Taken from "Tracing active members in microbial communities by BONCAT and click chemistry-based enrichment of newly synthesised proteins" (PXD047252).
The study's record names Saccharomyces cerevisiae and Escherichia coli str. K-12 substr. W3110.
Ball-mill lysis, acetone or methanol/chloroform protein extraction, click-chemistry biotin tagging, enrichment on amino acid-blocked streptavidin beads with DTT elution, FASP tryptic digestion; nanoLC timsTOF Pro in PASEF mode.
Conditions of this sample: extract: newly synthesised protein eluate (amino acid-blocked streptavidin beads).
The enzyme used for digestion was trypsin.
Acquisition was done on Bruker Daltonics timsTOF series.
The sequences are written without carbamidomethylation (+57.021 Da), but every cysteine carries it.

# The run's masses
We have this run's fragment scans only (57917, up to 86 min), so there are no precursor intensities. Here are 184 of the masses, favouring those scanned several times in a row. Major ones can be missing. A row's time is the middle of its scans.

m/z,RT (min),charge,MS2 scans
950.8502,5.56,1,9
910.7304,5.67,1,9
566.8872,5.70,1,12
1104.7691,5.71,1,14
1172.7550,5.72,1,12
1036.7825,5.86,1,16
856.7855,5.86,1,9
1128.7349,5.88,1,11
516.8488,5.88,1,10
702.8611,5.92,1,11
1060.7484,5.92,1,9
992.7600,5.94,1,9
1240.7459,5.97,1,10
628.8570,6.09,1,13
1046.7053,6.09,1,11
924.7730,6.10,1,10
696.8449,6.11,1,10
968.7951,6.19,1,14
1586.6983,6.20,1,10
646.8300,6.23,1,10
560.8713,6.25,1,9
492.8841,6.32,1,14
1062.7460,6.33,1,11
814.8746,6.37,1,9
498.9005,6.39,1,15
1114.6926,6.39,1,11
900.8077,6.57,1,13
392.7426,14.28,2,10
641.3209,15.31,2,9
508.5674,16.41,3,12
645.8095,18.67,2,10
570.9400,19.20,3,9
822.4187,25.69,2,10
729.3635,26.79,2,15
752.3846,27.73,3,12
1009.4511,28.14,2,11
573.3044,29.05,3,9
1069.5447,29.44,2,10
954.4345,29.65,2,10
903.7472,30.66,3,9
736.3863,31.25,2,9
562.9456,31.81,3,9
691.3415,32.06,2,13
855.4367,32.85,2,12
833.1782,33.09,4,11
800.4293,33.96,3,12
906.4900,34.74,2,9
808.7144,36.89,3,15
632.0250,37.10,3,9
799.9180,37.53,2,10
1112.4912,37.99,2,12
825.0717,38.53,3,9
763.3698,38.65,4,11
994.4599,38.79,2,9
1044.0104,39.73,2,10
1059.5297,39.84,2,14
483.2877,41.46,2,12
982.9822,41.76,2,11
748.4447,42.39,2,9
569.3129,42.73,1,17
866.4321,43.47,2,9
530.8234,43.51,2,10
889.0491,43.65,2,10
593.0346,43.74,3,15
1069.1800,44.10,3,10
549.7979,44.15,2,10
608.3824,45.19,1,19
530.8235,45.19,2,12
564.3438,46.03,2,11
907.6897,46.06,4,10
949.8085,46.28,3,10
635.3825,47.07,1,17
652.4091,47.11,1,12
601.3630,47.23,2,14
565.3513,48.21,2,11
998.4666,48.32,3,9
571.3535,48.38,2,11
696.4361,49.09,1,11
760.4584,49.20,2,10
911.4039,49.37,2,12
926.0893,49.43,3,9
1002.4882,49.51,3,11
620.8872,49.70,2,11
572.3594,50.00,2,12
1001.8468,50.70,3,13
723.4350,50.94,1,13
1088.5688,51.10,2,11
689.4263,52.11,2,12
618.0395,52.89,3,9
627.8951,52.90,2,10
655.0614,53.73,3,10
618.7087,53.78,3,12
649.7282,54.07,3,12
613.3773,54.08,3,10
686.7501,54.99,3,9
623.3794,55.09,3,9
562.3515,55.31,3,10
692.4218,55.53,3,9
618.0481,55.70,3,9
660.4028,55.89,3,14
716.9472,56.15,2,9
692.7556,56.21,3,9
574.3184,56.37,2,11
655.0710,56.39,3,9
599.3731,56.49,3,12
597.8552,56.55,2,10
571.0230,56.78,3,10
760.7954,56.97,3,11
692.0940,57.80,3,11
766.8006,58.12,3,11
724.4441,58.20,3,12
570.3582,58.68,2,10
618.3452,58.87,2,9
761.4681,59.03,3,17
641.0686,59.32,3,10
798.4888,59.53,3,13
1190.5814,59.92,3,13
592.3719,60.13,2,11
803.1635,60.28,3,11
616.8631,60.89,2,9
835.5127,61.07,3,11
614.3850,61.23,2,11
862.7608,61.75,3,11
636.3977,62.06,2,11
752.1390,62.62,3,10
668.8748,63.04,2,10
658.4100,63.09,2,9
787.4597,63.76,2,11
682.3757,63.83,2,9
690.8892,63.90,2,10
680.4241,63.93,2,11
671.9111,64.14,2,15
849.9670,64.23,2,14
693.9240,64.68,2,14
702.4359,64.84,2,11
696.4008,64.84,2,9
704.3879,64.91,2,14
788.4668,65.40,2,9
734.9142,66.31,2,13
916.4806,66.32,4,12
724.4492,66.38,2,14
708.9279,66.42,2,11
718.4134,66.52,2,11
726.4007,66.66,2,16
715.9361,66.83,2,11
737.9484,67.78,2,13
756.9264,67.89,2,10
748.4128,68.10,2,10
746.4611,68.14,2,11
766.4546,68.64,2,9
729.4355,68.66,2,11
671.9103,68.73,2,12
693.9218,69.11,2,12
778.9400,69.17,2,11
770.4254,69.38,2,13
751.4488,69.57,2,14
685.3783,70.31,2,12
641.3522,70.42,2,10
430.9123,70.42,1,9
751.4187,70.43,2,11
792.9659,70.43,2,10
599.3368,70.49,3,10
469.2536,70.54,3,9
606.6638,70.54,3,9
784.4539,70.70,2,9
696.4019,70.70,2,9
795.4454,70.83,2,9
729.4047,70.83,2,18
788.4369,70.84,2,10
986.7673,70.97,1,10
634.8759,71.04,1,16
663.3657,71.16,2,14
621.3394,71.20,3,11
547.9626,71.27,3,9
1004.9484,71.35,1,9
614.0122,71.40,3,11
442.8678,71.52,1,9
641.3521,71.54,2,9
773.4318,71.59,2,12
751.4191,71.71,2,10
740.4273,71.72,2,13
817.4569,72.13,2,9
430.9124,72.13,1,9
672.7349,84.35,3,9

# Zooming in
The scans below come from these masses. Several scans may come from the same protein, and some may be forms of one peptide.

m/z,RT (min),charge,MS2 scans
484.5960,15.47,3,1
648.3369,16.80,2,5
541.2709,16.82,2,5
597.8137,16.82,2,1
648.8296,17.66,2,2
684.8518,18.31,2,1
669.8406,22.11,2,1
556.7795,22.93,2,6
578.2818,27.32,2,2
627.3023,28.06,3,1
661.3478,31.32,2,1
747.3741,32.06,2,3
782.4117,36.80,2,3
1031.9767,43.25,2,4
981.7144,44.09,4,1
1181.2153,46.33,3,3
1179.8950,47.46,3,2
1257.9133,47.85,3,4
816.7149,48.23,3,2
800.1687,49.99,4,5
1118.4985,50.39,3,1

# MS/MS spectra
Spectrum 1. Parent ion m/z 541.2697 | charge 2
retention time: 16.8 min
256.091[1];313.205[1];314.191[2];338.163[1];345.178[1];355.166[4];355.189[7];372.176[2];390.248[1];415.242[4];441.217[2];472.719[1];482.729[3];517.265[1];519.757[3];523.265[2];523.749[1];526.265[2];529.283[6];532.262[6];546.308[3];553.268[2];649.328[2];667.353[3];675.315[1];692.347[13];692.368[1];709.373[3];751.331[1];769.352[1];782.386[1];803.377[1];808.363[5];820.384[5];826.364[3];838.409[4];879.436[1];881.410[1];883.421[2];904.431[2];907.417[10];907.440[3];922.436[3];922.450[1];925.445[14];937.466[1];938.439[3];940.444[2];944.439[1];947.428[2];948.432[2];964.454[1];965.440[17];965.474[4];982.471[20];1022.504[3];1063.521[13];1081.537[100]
Leading candidate: VGSEYNTRR (confidence 0.99)
From: Galactokinase (galK, P0A6T4)
Ions assigned:
256.091[1] ?;313.205[1] ?;314.191[2] y2-NH3;338.163[1] ?;345.178[1] ?;355.166[4] b4-H2O;355.189[7] y5 2+;372.176[2] ?;390.248[1] ?;415.242[4] y3-NH3;441.217[2] ?;472.719[1] ?;482.729[3] y8-H2O 2+;517.265[1] ?;519.757[3] ?;523.265[2] ?;523.749[1] ?;526.265[2] ?;529.283[6] y4-NH3;532.262[6] parent-H2O 2+;546.308[3] y4;553.268[2] ?;649.328[2] ?;667.353[3] ?;675.315[1] ?;692.347[13] y5-NH3;692.368[1] ?;709.373[3] y5;751.331[1] b7;769.352[1] ?;782.386[1] ?;803.377[1] ?;808.363[5] ?;820.384[5] ?;826.364[3] ?;838.409[4] y6;879.436[1] ?;881.410[1] ?;883.421[2] ?;904.431[2] ?;907.417[10] b8;907.440[3] y7-H2O;922.436[3] ?;922.450[1] ?;925.445[14] y7;937.466[1] ?;938.439[3] ?;940.444[2] ?;944.439[1] ?;947.428[2] ?;948.432[2] ?;964.454[1] y8-H2O;965.440[17] y8-NH3;965.474[4] ?;982.471[20] y8;1022.504[3] ?;1063.521[13] ?;1081.537[100] parent

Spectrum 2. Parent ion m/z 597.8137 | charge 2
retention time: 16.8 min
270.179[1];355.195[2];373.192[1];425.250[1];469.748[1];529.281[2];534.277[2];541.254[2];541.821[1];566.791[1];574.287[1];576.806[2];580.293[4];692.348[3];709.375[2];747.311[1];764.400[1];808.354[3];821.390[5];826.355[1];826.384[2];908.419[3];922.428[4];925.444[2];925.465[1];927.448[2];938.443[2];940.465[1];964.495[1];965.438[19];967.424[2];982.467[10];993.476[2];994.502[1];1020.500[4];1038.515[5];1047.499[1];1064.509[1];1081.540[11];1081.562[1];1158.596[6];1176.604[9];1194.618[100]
Compared with scan 1, the neutral mass is about 113.09 Da heavier. Recurring here: that scan's y5, y5 2+, y7 and y8. Moved by the same mass: that scan's b8 to 1020.500 (b9 here).
Leading candidate: LVGSEYNTRR (confidence 0.99)
From: Galactokinase (galK, P0A6T4)
Ions assigned:
270.179[1] b3;355.195[2] y5 2+;373.192[1] ?;425.250[1] ?;469.748[1] ?;529.281[2] y4-NH3;534.277[2] ?;541.254[2] ?;541.821[1] ?;566.791[1] ?;574.287[1] ?;576.806[2] ?;580.293[4] ?;692.348[3] y5-NH3;709.375[2] y5;747.311[1] ?;764.400[1] ?;808.354[3] ?;821.390[5] y6-NH3;826.355[1] ?;826.384[2] ?;908.419[3] y7-NH3;922.428[4] ?;925.444[2] y7;925.465[1] ?;927.448[2] ?;938.443[2] ?;940.465[1] ?;964.495[1] ?;965.438[19] y8-NH3;967.424[2] ?;982.467[10] y8;993.476[2] ?;994.502[1] ?;1020.500[4] b9;1038.515[5] ?;1047.499[1] ?;1064.509[1] y9-NH3;1081.540[11] y9;1081.562[1] ?;1158.596[6] ?;1176.604[9] ?;1194.618[100] parent

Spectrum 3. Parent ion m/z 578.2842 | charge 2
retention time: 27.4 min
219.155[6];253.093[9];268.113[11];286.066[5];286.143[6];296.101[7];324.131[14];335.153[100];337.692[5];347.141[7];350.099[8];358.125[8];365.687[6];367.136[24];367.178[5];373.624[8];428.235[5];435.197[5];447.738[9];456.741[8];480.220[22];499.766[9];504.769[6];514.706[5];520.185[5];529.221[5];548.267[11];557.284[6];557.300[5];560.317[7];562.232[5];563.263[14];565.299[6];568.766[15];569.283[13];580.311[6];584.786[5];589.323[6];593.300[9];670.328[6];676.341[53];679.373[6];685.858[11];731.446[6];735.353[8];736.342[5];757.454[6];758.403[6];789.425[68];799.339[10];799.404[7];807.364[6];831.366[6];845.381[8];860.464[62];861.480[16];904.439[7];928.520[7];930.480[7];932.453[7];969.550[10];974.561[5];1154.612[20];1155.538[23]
Leading candidate: [Carbamyl]-DHALLIDCR (confidence 0.85)
From: Galactokinase (galK, P0A6T4)
Ions assigned:
219.155[6] ?;253.093[9] ?;268.113[11] ?;286.066[5] ?;286.143[6] ?;296.101[7] b2;324.131[14] ?;335.153[100] y2;337.692[5] ?;347.141[7] ?;350.099[8] ?;358.125[8] ?;365.687[6] ?;367.136[24] b3;367.178[5] ?;373.624[8] ?;428.235[5] ?;435.197[5] ?;447.738[9] ?;456.741[8] ?;480.220[22] b4;499.766[9] ?;504.769[6] ?;514.706[5] ?;520.185[5] ?;529.221[5] ?;548.267[11] ?;557.284[6] ?;557.300[5] ?;560.317[7] ?;562.232[5] ?;563.263[14] y4;565.299[6] ?;568.766[15] ?;569.283[13] parent-H2O 2+;580.311[6] ?;584.786[5] ?;589.323[6] ?;593.300[9] b5;670.328[6] ?;676.341[53] y5;679.373[6] ?;685.858[11] ?;731.446[6] ?;735.353[8] ?;736.342[5] ?;757.454[6] ?;758.403[6] ?;789.425[68] y6;799.339[10] ?;799.404[7] ?;807.364[6] ?;831.366[6] ?;845.381[8] ?;860.464[62] y7;861.480[16] ?;904.439[7] ?;928.520[7] ?;930.480[7] ?;932.453[7] ?;969.550[10] ?;974.561[5] ?;1154.612[20] ?;1155.538[23] ?

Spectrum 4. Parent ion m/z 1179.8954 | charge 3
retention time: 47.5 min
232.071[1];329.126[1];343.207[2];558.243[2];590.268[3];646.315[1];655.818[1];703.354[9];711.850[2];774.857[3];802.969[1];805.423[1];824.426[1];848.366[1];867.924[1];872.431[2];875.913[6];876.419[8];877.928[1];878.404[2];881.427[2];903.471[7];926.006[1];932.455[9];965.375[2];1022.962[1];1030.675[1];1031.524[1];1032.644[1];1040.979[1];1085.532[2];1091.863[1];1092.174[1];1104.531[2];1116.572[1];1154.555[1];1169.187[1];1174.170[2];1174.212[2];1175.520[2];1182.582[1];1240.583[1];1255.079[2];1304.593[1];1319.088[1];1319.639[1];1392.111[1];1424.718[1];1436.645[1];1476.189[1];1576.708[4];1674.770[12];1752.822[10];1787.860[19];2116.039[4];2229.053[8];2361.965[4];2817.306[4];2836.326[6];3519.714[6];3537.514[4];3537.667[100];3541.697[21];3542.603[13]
Leading candidate: VNLIGEHTDYNDGFVLPCAIDYQTVISCAPR (confidence 0.90)
From: Galactokinase (galK, P0A6T4)
Ions assigned:
232.071[1] ?;329.126[1] internal-PCA;343.207[2] y3;558.243[2] ?;590.268[3] y5;646.315[1] ?;655.818[1] ?;703.354[9] y6;711.850[2] y12 2+;774.857[3] ?;802.969[1] ?;805.423[1] ?;824.426[1] ?;848.366[1] ?;867.924[1] ?;872.431[2] ?;875.913[6] y15 2+;876.419[8] y15 2+ isotope;877.928[1] ?;878.404[2] ?;881.427[2] ?;903.471[7] y8;926.006[1] ?;932.455[9] y16 2+;965.375[2] ?;1022.962[1] b18 2+;1030.675[1] ?;1031.524[1] y9;1032.644[1] ?;1040.979[1] ?;1085.532[2] ?;1091.863[1] ?;1092.174[1] ?;1104.531[2] ?;1116.572[1] ?;1154.555[1] ?;1169.187[1] ?;1174.170[2] ?;1174.212[2] parent-NH3 3+;1175.520[2] ?;1182.582[1] ?;1240.583[1] ?;1255.079[2] ?;1304.593[1] ?;1319.088[1] ?;1319.639[1] ?;1392.111[1] ?;1424.718[1] ?;1436.645[1] ?;1476.189[1] ?;1576.708[4] ?;1674.770[12] b15;1752.822[10] ?;1787.860[19] b16;2116.039[4] ?;2229.053[8] b20;2361.965[4] ?;2817.306[4] b25-H2O;2836.326[6] ?;3519.714[6] ?;3537.514[4] ?;3537.667[100] parent;3541.697[21] ?;3542.603[13] ?

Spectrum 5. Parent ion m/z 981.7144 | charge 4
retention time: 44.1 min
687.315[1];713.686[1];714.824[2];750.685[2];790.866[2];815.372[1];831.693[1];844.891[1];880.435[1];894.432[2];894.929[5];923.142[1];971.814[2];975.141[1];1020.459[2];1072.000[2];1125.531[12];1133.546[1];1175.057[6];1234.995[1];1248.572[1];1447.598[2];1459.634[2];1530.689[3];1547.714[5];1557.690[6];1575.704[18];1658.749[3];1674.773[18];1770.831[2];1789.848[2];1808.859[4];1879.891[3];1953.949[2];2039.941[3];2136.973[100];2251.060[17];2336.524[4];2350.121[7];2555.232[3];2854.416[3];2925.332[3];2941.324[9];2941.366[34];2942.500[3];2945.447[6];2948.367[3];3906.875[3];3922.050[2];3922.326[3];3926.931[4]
Leading candidate: VNLIGEHTDYNDGFVLPCAIDYQTVISCAPRDDR (confidence 0.90)
From: Galactokinase (galK, P0A6T4)
Ions assigned:
687.315[1] ?;713.686[1] ?;714.824[2] b13 2+;750.685[2] y19 3+;790.866[2] y13 2+;815.372[1] ?;831.693[1] ?;844.891[1] ?;880.435[1] ?;894.432[2] b16 2+;894.929[5] b16 2+ isotope;923.142[1] ?;971.814[2] ?;975.141[1] ?;1020.459[2] y17 2+;1072.000[2] ?;1125.531[12] y19 2+;1133.546[1] ?;1175.057[6] y20 2+;1234.995[1] ?;1248.572[1] ?;1447.598[2] ?;1459.634[2] ?;1530.689[3] y26 2+;1547.714[5] a14;1557.690[6] b14-H2O;1575.704[18] b14;1658.749[3] ?;1674.773[18] b15;1770.831[2] b16-NH3;1789.848[2] ?;1808.859[4] y15;1879.891[3] y16;1953.949[2] ?;2039.941[3] y17;2136.973[100] y18;2251.060[17] ?;2336.524[4] ?;2350.121[7] ?;2555.232[3] ?;2854.416[3] ?;2925.332[3] ?;2941.324[9] ?;2941.366[34] ?;2942.500[3] ?;2945.447[6] ?;2948.367[3] b26;3906.875[3] ?;3922.050[2] ?;3922.326[3] ?;3926.931[4] ?

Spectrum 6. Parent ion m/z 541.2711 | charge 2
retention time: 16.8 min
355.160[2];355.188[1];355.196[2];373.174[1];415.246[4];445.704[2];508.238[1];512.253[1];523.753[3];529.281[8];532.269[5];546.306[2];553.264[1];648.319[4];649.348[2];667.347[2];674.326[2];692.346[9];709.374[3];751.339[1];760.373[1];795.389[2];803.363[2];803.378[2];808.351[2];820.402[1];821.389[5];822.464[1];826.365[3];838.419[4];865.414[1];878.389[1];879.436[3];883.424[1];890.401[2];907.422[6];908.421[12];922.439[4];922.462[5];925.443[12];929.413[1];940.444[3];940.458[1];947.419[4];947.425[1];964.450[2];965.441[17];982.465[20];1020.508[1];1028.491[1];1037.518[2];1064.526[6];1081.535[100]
Same precursor as scan 1 and at about the same time. Recurring here: scan 1's b7, b8, y4, y5, y5 2+, y6, y7 and y8.
Leading candidate: VGSEYNTRR (confidence 0.99)
From: Galactokinase (galK, P0A6T4)
Ions assigned:
355.160[2] b4-H2O;355.188[1] y5 2+;355.196[2] ?;373.174[1] b4;415.246[4] y3-NH3;445.704[2] b8-NH3 2+;508.238[1] ?;512.253[1] ?;523.753[3] ?;529.281[8] y4-NH3;532.269[5] parent-H2O 2+;546.306[2] y4;553.264[1] ?;648.319[4] ?;649.348[2] ?;667.347[2] ?;674.326[2] ?;692.346[9] y5-NH3;709.374[3] y5;751.339[1] b7;760.373[1] ?;795.389[2] ?;803.363[2] ?;803.378[2] ?;808.351[2] ?;820.402[1] y6-H2O;821.389[5] y6-NH3;822.464[1] ?;826.365[3] ?;838.419[4] y6;865.414[1] ?;878.389[1] ?;879.436[3] ?;883.424[1] ?;890.401[2] b8-NH3;907.422[6] b8;908.421[12] y7-NH3;922.439[4] ?;922.462[5] ?;925.443[12] y7;929.413[1] ?;940.444[3] ?;940.458[1] ?;947.419[4] ?;947.425[1] ?;964.450[2] y8-H2O;965.441[17] y8-NH3;982.465[20] y8;1020.508[1] ?;1028.491[1] ?;1037.518[2] ?;1064.526[6] ?;1081.535[100] parent

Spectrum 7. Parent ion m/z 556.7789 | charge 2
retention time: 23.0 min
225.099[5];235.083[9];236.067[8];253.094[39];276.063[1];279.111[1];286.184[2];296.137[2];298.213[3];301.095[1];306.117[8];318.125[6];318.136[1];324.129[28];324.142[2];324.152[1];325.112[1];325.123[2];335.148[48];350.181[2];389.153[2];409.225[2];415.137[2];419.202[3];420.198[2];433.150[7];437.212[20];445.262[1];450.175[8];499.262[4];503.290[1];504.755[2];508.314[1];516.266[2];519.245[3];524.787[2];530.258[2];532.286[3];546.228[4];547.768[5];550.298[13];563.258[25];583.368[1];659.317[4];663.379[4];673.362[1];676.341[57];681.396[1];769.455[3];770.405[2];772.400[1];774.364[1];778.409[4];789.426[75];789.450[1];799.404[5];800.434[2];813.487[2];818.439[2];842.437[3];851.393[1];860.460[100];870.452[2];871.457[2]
Relative to scan 3, this peptide measures about 43.01 Da lighter. Shared peaks include that scan's y2, y4, y5, y6 and y7. Shifted by that mass: that scan's b2 to 253.094, b3 to 324.129, b4 to 437.212, b5 to 550.298.
Leading candidate: DHALLIDCR (confidence 0.99)
From: Galactokinase (galK, P0A6T4)
Ions assigned:
225.099[5] a2;235.083[9] b2-H2O;236.067[8] ?;253.094[39] b2;276.063[1] internal-DC;279.111[1] ?;286.184[2] ?;296.137[2] a3;298.213[3] internal-ALL;301.095[1] ?;306.117[8] b3-H2O;318.125[6] y2-NH3;318.136[1] ?;324.129[28] b3;324.142[2] ?;324.152[1] ?;325.112[1] ?;325.123[2] ?;335.148[48] y2;350.181[2] ?;389.153[2] ?;409.225[2] ?;415.137[2] ?;419.202[3] b4-H2O;420.198[2] ?;433.150[7] y3-NH3;437.212[20] b4;445.262[1] ?;450.175[8] y3;499.262[4] y8 2+;503.290[1] ?;504.755[2] ?;508.314[1] ?;516.266[2] ?;519.245[3] ?;524.787[2] ?;530.258[2] ?;532.286[3] b5-H2O;546.228[4] y4-NH3;547.768[5] parent-H2O 2+;550.298[13] b5;563.258[25] y4;583.368[1] ?;659.317[4] y5-NH3;663.379[4] b6;673.362[1] ?;676.341[57] y5;681.396[1] ?;769.455[3] ?;770.405[2] ?;772.400[1] y6-NH3;774.364[1] ?;778.409[4] b7;789.426[75] y6;789.450[1] ?;799.404[5] ?;800.434[2] ?;813.487[2] ?;818.439[2] ?;842.437[3] ?;851.393[1] ?;860.460[100] y7;870.452[2] ?;871.457[2] ?

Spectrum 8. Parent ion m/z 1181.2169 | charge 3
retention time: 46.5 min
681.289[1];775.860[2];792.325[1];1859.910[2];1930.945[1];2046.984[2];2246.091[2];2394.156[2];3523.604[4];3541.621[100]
Leading candidate: AADYENQLDEFSLDAPIVAHENYQWANYVR (confidence 0.60)
From: Galactokinase (galK, P0A6T4), if the peptide is right
Ions assigned:
681.289[1] ?;775.860[2] y12 2+;792.325[1] ?;1859.910[2] y15;1930.945[1] y16;2046.984[2] ?;2246.091[2] y19;2394.156[2] ?;3523.604[4] ?;3541.621[100] parent

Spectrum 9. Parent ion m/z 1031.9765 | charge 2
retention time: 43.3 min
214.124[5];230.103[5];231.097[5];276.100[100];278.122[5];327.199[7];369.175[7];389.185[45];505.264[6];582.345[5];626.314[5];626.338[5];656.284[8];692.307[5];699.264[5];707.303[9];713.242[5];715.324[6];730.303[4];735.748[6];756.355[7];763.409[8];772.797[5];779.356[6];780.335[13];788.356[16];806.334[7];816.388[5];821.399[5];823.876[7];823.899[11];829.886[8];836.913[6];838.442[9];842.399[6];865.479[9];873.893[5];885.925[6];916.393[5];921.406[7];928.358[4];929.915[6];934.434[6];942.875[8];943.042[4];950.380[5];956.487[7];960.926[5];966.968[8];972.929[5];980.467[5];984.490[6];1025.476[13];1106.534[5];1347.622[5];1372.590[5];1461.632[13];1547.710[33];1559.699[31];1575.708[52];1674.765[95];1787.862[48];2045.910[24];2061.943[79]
Leading candidate: VNLIGEHTDYNDGFVLPC (confidence 0.75)
From: Galactokinase (galK, P0A6T4), if the peptide is right
Ions assigned:
214.124[5] ?;230.103[5] ?;231.097[5] ?;276.100[100] y2;278.122[5] ?;327.199[7] b3;369.175[7] ?;389.185[45] y3;505.264[6] ?;582.345[5] ?;626.314[5] ?;626.338[5] ?;656.284[8] ?;692.307[5] ?;699.264[5] ?;707.303[9] ?;713.242[5] ?;715.324[6] ?;730.303[4] ?;735.748[6] ?;756.355[7] ?;763.409[8] b7;772.797[5] ?;779.356[6] b14-H2O 2+;780.335[13] ?;788.356[16] b14 2+;806.334[7] ?;816.388[5] ?;821.399[5] ?;823.876[7] ?;823.899[11] ?;829.886[8] ?;836.913[6] ?;838.442[9] ?;842.399[6] ?;865.479[9] ?;873.893[5] ?;885.925[6] b16-NH3 2+;916.393[5] ?;921.406[7] y8;928.358[4] ?;929.915[6] ?;934.434[6] b17-NH3 2+;942.875[8] ?;943.042[4] ?;950.380[5] ?;956.487[7] ?;960.926[5] ?;966.968[8] ?;972.929[5] ?;980.467[5] ?;984.490[6] ?;1025.476[13] ?;1106.534[5] ?;1347.622[5] ?;1372.590[5] ?;1461.632[13] ?;1547.710[33] a14;1559.699[31] ?;1575.708[52] b14;1674.765[95] b15;1787.862[48] b16;2045.910[24] ?;2061.943[79] ?

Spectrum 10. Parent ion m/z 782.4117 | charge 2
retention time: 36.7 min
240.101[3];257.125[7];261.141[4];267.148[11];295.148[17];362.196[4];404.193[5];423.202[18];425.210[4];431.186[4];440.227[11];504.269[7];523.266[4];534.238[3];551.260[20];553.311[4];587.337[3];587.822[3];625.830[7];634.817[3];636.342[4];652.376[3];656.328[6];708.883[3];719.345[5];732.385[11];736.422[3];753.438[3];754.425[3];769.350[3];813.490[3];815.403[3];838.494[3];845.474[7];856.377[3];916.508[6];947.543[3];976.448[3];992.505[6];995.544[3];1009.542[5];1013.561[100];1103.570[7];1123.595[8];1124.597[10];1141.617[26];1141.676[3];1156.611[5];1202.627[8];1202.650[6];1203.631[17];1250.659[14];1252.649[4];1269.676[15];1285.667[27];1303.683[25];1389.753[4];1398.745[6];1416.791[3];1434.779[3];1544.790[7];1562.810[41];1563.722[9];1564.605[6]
Leading candidate: FFQQPALRDVTIE (confidence 0.99)
From: Galactokinase (galK, P0A6T4)
Ions assigned:
240.101[3] ?;257.125[7] internal-QQ;261.141[4] y2;267.148[11] a2;295.148[17] b2;362.196[4] y3;404.193[5] internal-FQQ;423.202[18] b3;425.210[4] ?;431.186[4] ?;440.227[11] ?;504.269[7] ?;523.266[4] a4;534.238[3] b4-NH3;551.260[20] b4;553.311[4] internal-PALRD;587.337[3] ?;587.822[3] ?;625.830[7] ?;634.817[3] ?;636.342[4] ?;652.376[3] internal-PALRDV;656.328[6] ?;708.883[3] b12 2+;719.345[5] b6;732.385[11] y6;736.422[3] ?;753.438[3] ?;754.425[3] ?;769.350[3] ?;813.490[3] ?;815.403[3] b7-NH3;838.494[3] ?;845.474[7] y7;856.377[3] ?;916.508[6] y8;947.543[3] ?;976.448[3] ?;992.505[6] ?;995.544[3] y9-H2O;1009.542[5] ?;1013.561[100] y9;1103.570[7] b9;1123.595[8] y10-H2O;1124.597[10] y10-NH3;1141.617[26] y10;1141.676[3] ?;1156.611[5] ?;1202.627[8] b10;1202.650[6] ?;1203.631[17] ?;1250.659[14] ?;1252.649[4] y11-NH3;1269.676[15] y11;1285.667[27] b11-H2O;1303.683[25] b11;1389.753[4] ?;1398.745[6] b12-H2O;1416.791[3] ?;1434.779[3] ?;1544.790[7] ?;1562.810[41] ?;1563.722[9] ?;1564.605[6] ?

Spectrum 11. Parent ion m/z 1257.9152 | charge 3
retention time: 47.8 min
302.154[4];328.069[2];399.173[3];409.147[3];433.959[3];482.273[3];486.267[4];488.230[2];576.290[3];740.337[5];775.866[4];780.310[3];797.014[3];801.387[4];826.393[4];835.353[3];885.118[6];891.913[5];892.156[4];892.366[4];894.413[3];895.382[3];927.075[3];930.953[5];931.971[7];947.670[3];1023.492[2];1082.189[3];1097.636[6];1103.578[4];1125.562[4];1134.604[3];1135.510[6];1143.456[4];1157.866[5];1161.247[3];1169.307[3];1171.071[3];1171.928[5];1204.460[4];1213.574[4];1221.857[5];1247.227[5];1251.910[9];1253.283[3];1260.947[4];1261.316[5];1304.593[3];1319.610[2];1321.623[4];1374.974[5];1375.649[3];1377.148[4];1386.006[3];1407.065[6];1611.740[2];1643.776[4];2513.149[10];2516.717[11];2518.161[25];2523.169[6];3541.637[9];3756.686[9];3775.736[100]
Leading candidate: VMAADYENQLDEFSLDAPIVAHENYQWANYVR (confidence 0.90)
From: Galactokinase (galK, P0A6T4)
Ions assigned:
302.154[4] b3;328.069[2] ?;399.173[3] ?;409.147[3] ?;433.959[3] ?;482.273[3] ?;486.267[4] ?;488.230[2] ?;576.290[3] ?;740.337[5] y11 2+;775.866[4] y12 2+;780.310[3] b7;797.014[3] ?;801.387[4] ?;826.393[4] ?;835.353[3] ?;885.118[6] ?;891.913[5] ?;892.156[4] ?;892.366[4] ?;894.413[3] ?;895.382[3] ?;927.075[3] ?;930.953[5] ?;931.971[7] ?;947.670[3] ?;1023.492[2] y17 2+;1082.189[3] ?;1097.636[6] ?;1103.578[4] ?;1125.562[4] ?;1134.604[3] ?;1135.510[6] b10;1143.456[4] ?;1157.866[5] ?;1161.247[3] ?;1169.307[3] ?;1171.071[3] ?;1171.928[5] ?;1204.460[4] ?;1213.574[4] y9;1221.857[5] ?;1247.227[5] ?;1251.910[9] parent-H2O 3+;1253.283[3] ?;1260.947[4] ?;1261.316[5] ?;1304.593[3] ?;1319.610[2] ?;1321.623[4] ?;1374.974[5] ?;1375.649[3] y23 2+;1377.148[4] ?;1386.006[3] ?;1407.065[6] ?;1611.740[2] ?;1643.776[4] ?;2513.149[10] ?;2516.717[11] ?;2518.161[25] ?;2523.169[6] ?;3541.637[9] y30;3756.686[9] ?;3775.736[100] ?

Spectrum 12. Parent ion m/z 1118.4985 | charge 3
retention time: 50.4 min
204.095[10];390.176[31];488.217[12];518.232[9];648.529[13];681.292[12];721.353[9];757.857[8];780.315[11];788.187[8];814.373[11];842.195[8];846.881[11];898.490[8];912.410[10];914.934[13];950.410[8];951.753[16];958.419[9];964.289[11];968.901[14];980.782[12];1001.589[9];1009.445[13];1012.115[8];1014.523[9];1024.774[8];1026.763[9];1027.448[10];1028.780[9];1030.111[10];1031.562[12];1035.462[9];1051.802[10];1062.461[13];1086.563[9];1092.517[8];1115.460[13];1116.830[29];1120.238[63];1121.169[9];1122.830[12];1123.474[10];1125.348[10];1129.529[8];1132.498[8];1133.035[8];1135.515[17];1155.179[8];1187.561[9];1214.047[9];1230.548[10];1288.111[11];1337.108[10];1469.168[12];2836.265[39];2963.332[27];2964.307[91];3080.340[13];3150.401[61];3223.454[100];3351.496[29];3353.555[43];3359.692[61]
Against scan 11, this peptide measures about 418.25 Da lighter. Shared peaks include scan 11's b7 and b10. Shifted by that mass, divided by the ion's charge: that scan's y17 2+ to 814.373 (y14 2+ here).
Leading candidate: VMAADYENQLDEFSLDAPIVAHENYQWAN (confidence 0.90)
From: Galactokinase (galK, P0A6T4)
Ions assigned:
204.095[10] y2;390.176[31] y3;488.217[12] b5;518.232[9] y4;648.529[13] ?;681.292[12] y5;721.353[9] y12 2+;757.857[8] ?;780.315[11] b7;788.187[8] ?;814.373[11] y14 2+;842.195[8] ?;846.881[11] ?;898.490[8] ?;912.410[10] ?;914.934[13] ?;950.410[8] ?;951.753[16] ?;958.419[9] ?;964.289[11] ?;968.901[14] ?;980.782[12] ?;1001.589[9] ?;1009.445[13] ?;1012.115[8] ?;1014.523[9] ?;1024.774[8] ?;1026.763[9] ?;1027.448[10] ?;1028.780[9] ?;1030.111[10] ?;1031.562[12] ?;1035.462[9] ?;1051.802[10] ?;1062.461[13] ?;1086.563[9] ?;1092.517[8] ?;1115.460[13] y9-NH3;1116.830[29] ?;1120.238[63] ?;1121.169[9] ?;1122.830[12] ?;1123.474[10] ?;1125.348[10] ?;1129.529[8] ?;1132.498[8] y9;1133.035[8] ?;1135.515[17] b10;1155.179[8] ?;1187.561[9] ?;1214.047[9] ?;1230.548[10] ?;1288.111[11] ?;1337.108[10] b24 2+;1469.168[12] ?;2836.265[39] b25;2963.332[27] y25-H2O;2964.307[91] b26;3080.340[13] ?;3150.401[61] b27;3223.454[100] ?;3351.496[29] ?;3353.555[43] ?;3359.692[61] ?

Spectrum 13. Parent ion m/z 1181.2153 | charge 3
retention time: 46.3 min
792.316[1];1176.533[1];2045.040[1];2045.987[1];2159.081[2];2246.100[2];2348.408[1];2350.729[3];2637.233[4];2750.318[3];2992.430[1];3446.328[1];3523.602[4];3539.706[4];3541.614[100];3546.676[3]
Leading candidate: AADYENQLDEFSLDAPIVAHENYQWANYVR (confidence 0.60)
From: Galactokinase (galK, P0A6T4), if the peptide is right
Ions assigned:
792.316[1] b7;1176.533[1] ?;2045.040[1] ?;2045.987[1] y17;2159.081[2] y18;2246.100[2] y19;2348.408[1] ?;2350.729[3] ?;2637.233[4] y22;2750.318[3] y23;2992.430[1] y25;3446.328[1] ?;3523.602[4] ?;3539.706[4] ?;3541.614[100] parent;3546.676[3] ?

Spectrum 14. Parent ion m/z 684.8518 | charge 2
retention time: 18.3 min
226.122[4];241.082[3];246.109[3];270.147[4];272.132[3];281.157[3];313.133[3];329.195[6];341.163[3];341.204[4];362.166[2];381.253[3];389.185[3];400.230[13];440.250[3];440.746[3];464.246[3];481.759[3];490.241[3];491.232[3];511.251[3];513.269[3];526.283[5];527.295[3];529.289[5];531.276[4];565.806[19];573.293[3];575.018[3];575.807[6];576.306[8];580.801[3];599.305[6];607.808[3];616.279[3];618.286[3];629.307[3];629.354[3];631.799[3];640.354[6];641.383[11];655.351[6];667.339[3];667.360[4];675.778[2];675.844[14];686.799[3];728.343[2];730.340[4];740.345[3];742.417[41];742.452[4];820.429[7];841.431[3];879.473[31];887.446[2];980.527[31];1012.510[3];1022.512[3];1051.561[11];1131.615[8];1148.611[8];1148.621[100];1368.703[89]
Leading candidate: GYPATHTIQAPGR (confidence 0.99)
From: Galactokinase (galK, P0A6T4)
Ions assigned:
226.122[4] ?;241.082[3] ?;246.109[3] ?;270.147[4] internal-PAT;272.132[3] ?;281.157[3] ?;313.133[3] ?;329.195[6] y3;341.163[3] ?;341.204[4] ?;362.166[2] ?;381.253[3] ?;389.185[3] b4;400.230[13] y4;440.250[3] y8 2+;440.746[3] ?;464.246[3] ?;481.759[3] y9-H2O 2+;490.241[3] ?;491.232[3] ?;511.251[3] ?;513.269[3] ?;526.283[5] y10 2+;527.295[3] ?;529.289[5] ?;531.276[4] ?;565.806[19] y11-H2O 2+;573.293[3] ?;575.018[3] ?;575.807[6] ?;576.306[8] ?;580.801[3] ?;599.305[6] ?;607.808[3] ?;616.279[3] ?;618.286[3] ?;629.307[3] ?;629.354[3] ?;631.799[3] ?;640.354[6] ?;641.383[11] y6;655.351[6] ?;667.339[3] ?;667.360[4] ?;675.778[2] ?;675.844[14] parent-H2O 2+;686.799[3] ?;728.343[2] b7;730.340[4] ?;740.345[3] ?;742.417[41] y7;742.452[4] ?;820.429[7] ?;841.431[3] b8;879.473[31] y8;887.446[2] ?;980.527[31] y9;1012.510[3] ?;1022.512[3] b10-H2O;1051.561[11] y10;1131.615[8] ?;1148.611[8] ?;1148.621[100] y11;1368.703[89] parent

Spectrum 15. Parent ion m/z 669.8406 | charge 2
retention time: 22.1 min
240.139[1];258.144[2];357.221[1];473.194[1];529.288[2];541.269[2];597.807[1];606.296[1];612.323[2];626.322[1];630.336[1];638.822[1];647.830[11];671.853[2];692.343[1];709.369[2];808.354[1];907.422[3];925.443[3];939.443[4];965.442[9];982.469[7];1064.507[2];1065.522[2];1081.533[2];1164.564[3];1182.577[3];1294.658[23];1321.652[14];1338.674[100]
Compared with scan 2, this peptide measures about 144.05 Da heavier. Shared peaks include that scan's y5, y7, y8 and y9. Moved by the same mass: that scan's b9 to 1164.564 (b10 here).
Leading candidate: [Carbamyl]-TLVGSEYNTRR (confidence 0.85)
From: Galactokinase (galK, P0A6T4)
Ions assigned:
240.139[1] ?;258.144[2] b2;357.221[1] ?;473.194[1] ?;529.288[2] y4-NH3;541.269[2] y9 2+;597.807[1] y10 2+;606.296[1] ?;612.323[2] ?;626.322[1] ?;630.336[1] ?;638.822[1] ?;647.830[11] ?;671.853[2] ?;692.343[1] y5-NH3;709.369[2] y5;808.354[1] ?;907.422[3] ?;925.443[3] y7;939.443[4] ?;965.442[9] y8-NH3;982.469[7] y8;1064.507[2] y9-NH3;1065.522[2] ?;1081.533[2] y9;1164.564[3] b10;1182.577[3] ?;1294.658[23] ?;1321.652[14] ?;1338.674[100] parent

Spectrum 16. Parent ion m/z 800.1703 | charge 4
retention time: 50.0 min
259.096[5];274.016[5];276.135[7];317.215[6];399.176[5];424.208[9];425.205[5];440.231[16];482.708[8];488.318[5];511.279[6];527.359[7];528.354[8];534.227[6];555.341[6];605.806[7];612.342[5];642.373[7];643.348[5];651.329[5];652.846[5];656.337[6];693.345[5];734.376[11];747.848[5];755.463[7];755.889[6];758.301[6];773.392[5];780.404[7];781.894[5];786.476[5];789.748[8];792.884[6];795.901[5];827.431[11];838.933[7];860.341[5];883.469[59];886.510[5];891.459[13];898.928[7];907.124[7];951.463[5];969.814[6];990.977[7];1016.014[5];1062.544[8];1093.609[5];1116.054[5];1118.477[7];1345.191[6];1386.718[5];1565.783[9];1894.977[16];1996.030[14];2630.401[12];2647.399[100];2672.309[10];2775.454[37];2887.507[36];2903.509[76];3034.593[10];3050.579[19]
Compared with scan 10, this peptide measures about 1633.84 Da heavier. Moved by the same mass: scan 10's y2 to 1894.977 (y17 here), y3 to 1996.030 (y18 here), y9 to 2647.399 (y24 here), y10 to 2775.454 (y25 here), y11 to 2903.509 (y26 here).
Leading candidate: FFQQPALRDVTIEEFNAVAHELDPIVAK (confidence 0.90)
From: Galactokinase (galK, P0A6T4)
Ions assigned:
259.096[5] ?;274.016[5] ?;276.135[7] internal-FQ;317.215[6] y3;399.176[5] ?;424.208[9] ?;425.205[5] ?;440.231[16] ?;482.708[8] ?;488.318[5] ?;511.279[6] y9 2+;527.359[7] y5;528.354[8] ?;534.227[6] b4-NH3;555.341[6] ?;605.806[7] ?;612.342[5] ?;642.373[7] y6;643.348[5] ?;651.329[5] ?;652.846[5] ?;656.337[6] ?;693.345[5] ?;734.376[11] ?;747.848[5] ?;755.463[7] y7;755.889[6] ?;758.301[6] ?;773.392[5] b13 2+;780.404[7] ?;781.894[5] ?;786.476[5] ?;789.748[8] ?;792.884[6] ?;795.901[5] parent-NH3 4+;827.431[11] ?;838.933[7] ?;860.341[5] ?;883.469[59] ?;886.510[5] ?;891.459[13] y16 2+;898.928[7] ?;907.124[7] ?;951.463[5] ?;969.814[6] ?;990.977[7] ?;1016.014[5] ?;1062.544[8] ?;1093.609[5] ?;1116.054[5] ?;1118.477[7] ?;1345.191[6] ?;1386.718[5] ?;1565.783[9] ?;1894.977[16] y17;1996.030[14] y18;2630.401[12] y24-NH3;2647.399[100] y24;2672.309[10] ?;2775.454[37] y25;2887.507[36] ?;2903.509[76] y26;3034.593[10] ?;3050.579[19] y27

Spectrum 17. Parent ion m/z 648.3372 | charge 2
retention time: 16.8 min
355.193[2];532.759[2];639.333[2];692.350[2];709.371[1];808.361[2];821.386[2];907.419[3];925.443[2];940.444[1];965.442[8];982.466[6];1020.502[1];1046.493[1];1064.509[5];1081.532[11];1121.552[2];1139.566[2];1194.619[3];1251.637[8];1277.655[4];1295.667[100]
Compared with scan 15, this peptide measures about 43.01 Da lighter. The peaks in common include that scan's y5, y7, y8 and y9. Shifted by that mass: that scan's b10 to 1121.552.
Leading candidate: TLVGSEYNTRR (confidence 0.90); alternatively TLVGSEYNRTR (confidence 0.05)
The order of two neighbouring residues is in doubt.
From: Galactokinase (galK, P0A6T4)
Ions assigned (top candidate):
355.193[2] y5 2+;532.759[2] y9-NH3 2+;639.333[2] parent-H2O 2+;692.350[2] y5-NH3;709.371[1] y5;808.361[2] ?;821.386[2] y6-NH3;907.419[3] ?;925.443[2] y7;940.444[1] ?;965.442[8] ?;982.466[6] y8;1020.502[1] ?;1046.493[1] ?;1064.509[5] y9-NH3;1081.532[11] y9;1121.552[2] b10;1139.566[2] ?;1194.619[3] y10;1251.637[8] ?;1277.655[4] ?;1295.667[100] parent

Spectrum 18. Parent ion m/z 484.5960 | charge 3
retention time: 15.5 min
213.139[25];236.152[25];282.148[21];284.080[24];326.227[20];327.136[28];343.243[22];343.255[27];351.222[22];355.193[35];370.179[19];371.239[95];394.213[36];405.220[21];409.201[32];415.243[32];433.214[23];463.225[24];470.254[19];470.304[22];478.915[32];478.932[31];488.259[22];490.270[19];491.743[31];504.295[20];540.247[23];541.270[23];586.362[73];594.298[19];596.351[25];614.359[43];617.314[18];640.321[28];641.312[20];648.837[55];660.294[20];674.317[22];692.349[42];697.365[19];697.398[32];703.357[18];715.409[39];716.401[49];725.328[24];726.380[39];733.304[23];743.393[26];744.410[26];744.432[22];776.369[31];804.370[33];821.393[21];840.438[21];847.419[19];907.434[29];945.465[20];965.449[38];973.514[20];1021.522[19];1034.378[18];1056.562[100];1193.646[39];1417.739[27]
Leading candidate: RTLVGSEYNTRR (confidence 0.90)
From: Galactokinase (galK, P0A6T4)
Ions assigned:
213.139[25] ?;236.152[25] ?;282.148[21] ?;284.080[24] ?;326.227[20] ?;327.136[28] ?;343.243[22] a3;343.255[27] ?;351.222[22] ?;355.193[35] y5 2+;370.179[19] ?;371.239[95] b3;394.213[36] ?;405.220[21] ?;409.201[32] ?;415.243[32] y3-NH3;433.214[23] ?;463.225[24] y7 2+;470.254[19] ?;470.304[22] b4;478.915[32] parent-NH3 3+;478.932[31] ?;488.259[22] ?;490.270[19] ?;491.743[31] y8 2+;504.295[20] ?;540.247[23] ?;541.270[23] y9 2+;586.362[73] a6;594.298[19] ?;596.351[25] b6-H2O;614.359[43] b6;617.314[18] ?;640.321[28] ?;641.312[20] ?;648.837[55] ?;660.294[20] ?;674.317[22] ?;692.349[42] y5-NH3;697.365[19] ?;697.398[32] ?;703.357[18] ?;715.409[39] a7;716.401[49] ?;725.328[24] ?;726.380[39] b7-NH3;733.304[23] ?;743.393[26] b7;744.410[26] ?;744.432[22] ?;776.369[31] ?;804.370[33] ?;821.393[21] y6-NH3;840.438[21] ?;847.419[19] ?;907.434[29] y7-H2O;945.465[20] ?;965.449[38] y8-NH3;973.514[20] ?;1021.522[19] ?;1034.378[18] ?;1056.562[100] ?;1193.646[39] ?;1417.739[27] ?

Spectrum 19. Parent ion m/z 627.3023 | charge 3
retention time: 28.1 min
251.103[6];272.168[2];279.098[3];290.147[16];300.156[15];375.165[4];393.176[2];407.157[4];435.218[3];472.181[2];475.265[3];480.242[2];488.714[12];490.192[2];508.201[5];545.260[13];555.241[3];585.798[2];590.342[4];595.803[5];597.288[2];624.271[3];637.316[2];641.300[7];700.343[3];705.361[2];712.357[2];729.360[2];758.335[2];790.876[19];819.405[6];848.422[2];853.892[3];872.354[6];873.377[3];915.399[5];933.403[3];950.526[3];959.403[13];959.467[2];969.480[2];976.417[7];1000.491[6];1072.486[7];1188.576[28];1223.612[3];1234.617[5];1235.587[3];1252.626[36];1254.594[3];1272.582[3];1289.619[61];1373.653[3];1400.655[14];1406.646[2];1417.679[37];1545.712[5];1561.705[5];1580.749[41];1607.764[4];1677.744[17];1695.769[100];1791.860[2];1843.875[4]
Leading candidate: AIDYQTVISCAPRDDR (confidence 0.99)
From: Galactokinase (galK, P0A6T4)
Ions assigned:
251.103[6] internal-DY-CO;272.168[2] ?;279.098[3] internal-DY;290.147[16] y2;300.156[15] b3;375.165[4] internal-YQT-H2O;393.176[2] internal-YQT;407.157[4] internal-DYQ;435.218[3] ?;472.181[2] ?;475.265[3] ?;480.242[2] ?;488.714[12] y8 2+;490.192[2] ?;508.201[5] internal-DYQT;545.260[13] y9 2+;555.241[3] ?;585.798[2] ?;590.342[4] ?;595.803[5] ?;597.288[2] ?;624.271[3] ?;637.316[2] ?;641.300[7] y5-NH3;700.343[3] y12-H2O 2+;705.361[2] ?;712.357[2] ?;729.360[2] y6;758.335[2] ?;790.876[19] y13 2+;819.405[6] ?;848.422[2] ?;853.892[3] ?;872.354[6] y7-NH3;873.377[3] ?;915.399[5] ?;933.403[3] ?;950.526[3] ?;959.403[13] y8-NH3;959.467[2] ?;969.480[2] ?;976.417[7] y8;1000.491[6] ?;1072.486[7] y9-NH3;1188.576[28] y10;1223.612[3] ?;1234.617[5] ?;1235.587[3] ?;1252.626[36] ?;1254.594[3] ?;1272.582[3] y11-NH3;1289.619[61] y11;1373.653[3] ?;1400.655[14] y12-NH3;1406.646[2] ?;1417.679[37] y12;1545.712[5] ?;1561.705[5] ?;1580.749[41] y13;1607.764[4] ?;1677.744[17] y14-H2O;1695.769[100] y14;1791.860[2] ?;1843.875[4] ?

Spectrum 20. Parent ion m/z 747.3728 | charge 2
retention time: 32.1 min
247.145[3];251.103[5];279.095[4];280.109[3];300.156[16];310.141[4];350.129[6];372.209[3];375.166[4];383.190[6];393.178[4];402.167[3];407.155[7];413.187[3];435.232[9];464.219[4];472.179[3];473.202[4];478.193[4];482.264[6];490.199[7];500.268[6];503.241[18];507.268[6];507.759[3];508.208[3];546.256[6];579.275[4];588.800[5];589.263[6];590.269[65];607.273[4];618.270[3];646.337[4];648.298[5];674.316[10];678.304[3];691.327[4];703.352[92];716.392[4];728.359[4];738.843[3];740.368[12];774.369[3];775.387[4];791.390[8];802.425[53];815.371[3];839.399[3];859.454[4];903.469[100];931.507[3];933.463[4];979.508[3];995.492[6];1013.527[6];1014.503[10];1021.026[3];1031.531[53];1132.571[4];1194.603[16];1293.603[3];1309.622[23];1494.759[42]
Compared with scan 19, the neutral mass is about 386.15 Da lighter. The peaks in common include scan 19's b3. Moved by the same mass: scan 19's y8 to 590.269 (y5 here), y10 to 802.425 (y7 here), y11 to 903.469 (y8 here), y12 to 1031.531 (y9 here), y13 to 1194.603 (y10 here).
Leading candidate: AIDYQTVISCAPR (confidence 0.99)
From: Galactokinase (galK, P0A6T4)
Ions assigned:
247.145[3] ?;251.103[5] ?;279.095[4] ?;280.109[3] ?;300.156[16] b3;310.141[4] ?;350.129[6] ?;372.209[3] ?;375.166[4] internal-YQT-H2O;383.190[6] ?;393.178[4] internal-YQT;402.167[3] ?;407.155[7] internal-DYQ;413.187[3] ?;435.232[9] ?;464.219[4] ?;472.179[3] ?;473.202[4] ?;478.193[4] ?;482.264[6] ?;490.199[7] ?;500.268[6] ?;503.241[18] y4;507.268[6] y9-H2O 2+;507.759[3] y9-NH3 2+;508.208[3] internal-DYQT;546.256[6] ?;579.275[4] ?;588.800[5] y10-H2O 2+;589.263[6] ?;590.269[65] y5;607.273[4] ?;618.270[3] ?;646.337[4] ?;648.298[5] ?;674.316[10] b6-H2O;678.304[3] ?;691.327[4] ?;703.352[92] y6;716.392[4] ?;728.359[4] ?;738.843[3] ?;740.368[12] ?;774.369[3] b7-NH3;775.387[4] ?;791.390[8] b7;802.425[53] y7;815.371[3] ?;839.399[3] ?;859.454[4] ?;903.469[100] y8;931.507[3] ?;933.463[4] ?;979.508[3] ?;995.492[6] ?;1013.527[6] y9-H2O;1014.503[10] y9-NH3;1021.026[3] ?;1031.531[53] y9;1132.571[4] ?;1194.603[16] y10;1293.603[3] ?;1309.622[23] y11;1494.759[42] ?

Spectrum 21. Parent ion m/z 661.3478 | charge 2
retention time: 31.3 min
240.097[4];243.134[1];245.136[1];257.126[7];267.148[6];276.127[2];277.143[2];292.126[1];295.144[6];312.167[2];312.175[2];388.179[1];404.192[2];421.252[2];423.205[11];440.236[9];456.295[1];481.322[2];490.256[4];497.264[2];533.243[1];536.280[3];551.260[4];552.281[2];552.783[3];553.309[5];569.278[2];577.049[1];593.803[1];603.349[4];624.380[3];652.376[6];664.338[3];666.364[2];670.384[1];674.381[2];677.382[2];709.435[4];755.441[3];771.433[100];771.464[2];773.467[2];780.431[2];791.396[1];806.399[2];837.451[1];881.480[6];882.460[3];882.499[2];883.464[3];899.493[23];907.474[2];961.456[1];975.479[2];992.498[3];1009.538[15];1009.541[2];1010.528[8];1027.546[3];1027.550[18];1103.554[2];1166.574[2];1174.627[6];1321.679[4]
Relative to scan 10, this peptide measures about 242.13 Da lighter. The peaks in common include scan 10's b2, b3, b4 and b9. Shifted by that mass: that scan's y6 to 490.256 (y4 here), y7 to 603.349 (y5 here), y8 to 674.381 (y6 here), y9 to 771.433 (y7 here), y10 to 899.493 (y8 here).
Leading candidate: FFQQPALRDVT (confidence 0.99)
From: Galactokinase (galK, P0A6T4)
Ions assigned:
240.097[4] ?;243.134[1] ?;245.136[1] ?;257.126[7] internal-QQ;267.148[6] a2;276.127[2] ?;277.143[2] ?;292.126[1] ?;295.144[6] b2;312.167[2] ?;312.175[2] ?;388.179[1] ?;404.192[2] internal-FQQ;421.252[2] ?;423.205[11] b3;440.236[9] ?;456.295[1] ?;481.322[2] ?;490.256[4] y4;497.264[2] ?;533.243[1] b4-H2O;536.280[3] ?;551.260[4] b4;552.281[2] b9 2+;552.783[3] ?;553.309[5] internal-PALRD;569.278[2] ?;577.049[1] ?;593.803[1] ?;603.349[4] y5;624.380[3] ?;652.376[6] internal-PALRDV;664.338[3] ?;666.364[2] ?;670.384[1] ?;674.381[2] y6;677.382[2] ?;709.435[4] ?;755.441[3] ?;771.433[100] y7;771.464[2] ?;773.467[2] ?;780.431[2] ?;791.396[1] ?;806.399[2] ?;837.451[1] ?;881.480[6] y8-H2O;882.460[3] y8-NH3;882.499[2] ?;883.464[3] y8-NH3 isotope;899.493[23] y8;907.474[2] ?;961.456[1] ?;975.479[2] ?;992.498[3] ?;1009.538[15] ?;1009.541[2] y9-H2O;1010.528[8] y9-NH3;1027.546[3] ?;1027.550[18] y9;1103.554[2] b9;1166.574[2] ?;1174.627[6] y10;1321.679[4] parent

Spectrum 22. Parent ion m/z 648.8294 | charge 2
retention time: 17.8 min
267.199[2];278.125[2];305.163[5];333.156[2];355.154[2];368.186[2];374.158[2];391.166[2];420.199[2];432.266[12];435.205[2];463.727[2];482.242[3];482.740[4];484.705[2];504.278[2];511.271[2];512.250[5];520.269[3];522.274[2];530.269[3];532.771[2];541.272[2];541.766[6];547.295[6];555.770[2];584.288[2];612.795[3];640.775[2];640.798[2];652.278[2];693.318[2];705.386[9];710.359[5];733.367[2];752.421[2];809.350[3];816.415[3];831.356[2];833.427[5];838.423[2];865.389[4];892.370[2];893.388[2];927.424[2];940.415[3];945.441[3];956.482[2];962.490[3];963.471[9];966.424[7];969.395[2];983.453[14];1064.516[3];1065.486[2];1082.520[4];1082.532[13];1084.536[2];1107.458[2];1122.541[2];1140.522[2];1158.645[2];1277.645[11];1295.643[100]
Compared with scan 17, this peptide measures about 0.98 Da heavier. Moved by the same mass: scan 17's b10 to 1122.541, y5 to 710.359, y8 to 983.453, y9 to 1082.520.
Leading candidate: TLVGSEYN[Deamidated]TRR (confidence 0.99)
From: Galactokinase (galK, P0A6T4)
Ions assigned:
267.199[2] ?;278.125[2] ?;305.163[5] ?;333.156[2] ?;355.154[2] ?;368.186[2] ?;374.158[2] ?;391.166[2] ?;420.199[2] y6 2+;432.266[12] y3;435.205[2] ?;463.727[2] y7 2+;482.242[3] ?;482.740[4] ?;484.705[2] ?;504.278[2] ?;511.271[2] ?;512.250[5] ?;520.269[3] ?;522.274[2] ?;530.269[3] y4-NH3;532.771[2] ?;541.272[2] ?;541.766[6] y9 2+;547.295[6] y4;555.770[2] ?;584.288[2] ?;612.795[3] ?;640.775[2] ?;640.798[2] ?;652.278[2] ?;693.318[2] ?;705.386[9] ?;710.359[5] y5;733.367[2] ?;752.421[2] ?;809.350[3] ?;816.415[3] ?;831.356[2] ?;833.427[5] ?;838.423[2] ?;865.389[4] b8;892.370[2] ?;893.388[2] ?;927.424[2] ?;940.415[3] ?;945.441[3] ?;956.482[2] ?;962.490[3] ?;963.471[9] ?;966.424[7] ?;969.395[2] ?;983.453[14] y8;1064.516[3] y9-H2O;1065.486[2] y9-NH3;1082.520[4] y9;1082.532[13] ?;1084.536[2] ?;1107.458[2] ?;1122.541[2] b10;1140.522[2] ?;1158.645[2] ?;1277.645[11] ?;1295.643[100] ?

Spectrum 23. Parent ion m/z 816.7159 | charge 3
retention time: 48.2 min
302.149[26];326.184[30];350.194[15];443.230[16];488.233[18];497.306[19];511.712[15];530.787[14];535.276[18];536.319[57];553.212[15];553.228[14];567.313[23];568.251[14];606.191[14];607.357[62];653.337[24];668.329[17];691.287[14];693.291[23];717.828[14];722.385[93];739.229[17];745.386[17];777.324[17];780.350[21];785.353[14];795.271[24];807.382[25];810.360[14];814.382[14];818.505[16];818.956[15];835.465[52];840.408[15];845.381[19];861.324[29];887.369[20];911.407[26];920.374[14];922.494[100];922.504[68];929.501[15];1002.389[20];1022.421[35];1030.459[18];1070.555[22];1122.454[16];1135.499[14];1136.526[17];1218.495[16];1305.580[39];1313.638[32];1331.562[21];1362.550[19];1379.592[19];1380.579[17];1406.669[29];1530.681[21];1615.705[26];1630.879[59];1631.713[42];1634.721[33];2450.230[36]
Leading candidate: VMAADYENQLDEFSLDAPIVAH (confidence 0.90)
From: Galactokinase (galK, P0A6T4)
Ions assigned:
302.149[26] b3;326.184[30] y3;350.194[15] ?;443.230[16] ?;488.233[18] ?;497.306[19] ?;511.712[15] ?;530.787[14] ?;535.276[18] ?;536.319[57] y5;553.212[15] ?;553.228[14] ?;567.313[23] ?;568.251[14] ?;606.191[14] ?;607.357[62] y6;653.337[24] ?;668.329[17] ?;691.287[14] ?;693.291[23] ?;717.828[14] ?;722.385[93] y7;739.229[17] ?;745.386[17] ?;777.324[17] ?;780.350[21] ?;785.353[14] ?;795.271[24] ?;807.382[25] ?;810.360[14] ?;814.382[14] ?;818.505[16] ?;818.956[15] ?;835.465[52] y8;840.408[15] ?;845.381[19] ?;861.324[29] ?;887.369[20] ?;911.407[26] ?;920.374[14] ?;922.494[100] y9;922.504[68] ?;929.501[15] ?;1002.389[20] ?;1022.421[35] b9;1030.459[18] ?;1070.555[22] ?;1122.454[16] ?;1135.499[14] b10;1136.526[17] ?;1218.495[16] ?;1305.580[39] ?;1313.638[32] y12;1331.562[21] ?;1362.550[19] b12-NH3;1379.592[19] b12;1380.579[17] ?;1406.669[29] ?;1530.681[21] ?;1615.705[26] ?;1630.879[59] ?;1631.713[42] ?;1634.721[33] ?;2450.230[36] ?

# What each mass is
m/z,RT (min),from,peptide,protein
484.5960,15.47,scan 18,RTLVGSEYNTRR,galK
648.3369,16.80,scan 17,TLVGSEYNTRR,galK
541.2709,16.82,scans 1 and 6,VGSEYNTRR,galK
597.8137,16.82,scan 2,LVGSEYNTRR,galK
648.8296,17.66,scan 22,TLVGSEYN[Deamidated]TRR,galK
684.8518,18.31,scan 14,GYPATHTIQAPGR,galK
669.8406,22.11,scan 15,[Carbamyl]-TLVGSEYNTRR,galK
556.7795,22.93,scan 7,DHALLIDCR,galK
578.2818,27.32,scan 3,[Carbamyl]-DHALLIDCR,galK
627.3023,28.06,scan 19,AIDYQTVISCAPRDDR,galK
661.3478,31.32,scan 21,FFQQPALRDVT,galK
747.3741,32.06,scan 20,AIDYQTVISCAPR,galK
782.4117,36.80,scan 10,FFQQPALRDVTIE,galK
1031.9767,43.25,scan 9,VNLIGEHTDYNDGFVLPC (uncertain),"galK, if the peptide is right"
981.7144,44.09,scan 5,VNLIGEHTDYNDGFVLPCAIDYQTVISCAPRDDR,galK
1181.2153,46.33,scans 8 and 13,AADYENQLDEFSLDAPIVAHENYQWANYVR (uncertain),"galK, if the peptide is right"
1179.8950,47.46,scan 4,VNLIGEHTDYNDGFVLPCAIDYQTVISCAPR,galK
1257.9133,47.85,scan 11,VMAADYENQLDEFSLDAPIVAHENYQWANYVR,galK
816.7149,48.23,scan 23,VMAADYENQLDEFSLDAPIVAH,galK
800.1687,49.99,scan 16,FFQQPALRDVTIEEFNAVAHELDPIVAK,galK
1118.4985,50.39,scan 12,VMAADYENQLDEFSLDAPIVAHENYQWAN,galK

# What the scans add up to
- Scans 1, 2, 3, 4, 5, 6, 7, 10, 11, 12, 14, 15, 16, 17, 18, 19, 20, 21, 22 and 23: 16 peptides of Galactokinase (galK, P0A6T4). These scans cover residues 16-62, 66-97, 184-192, 216-227 and 236-263 of its 382 residues. Scans 8, 9 and 13 may belong here too.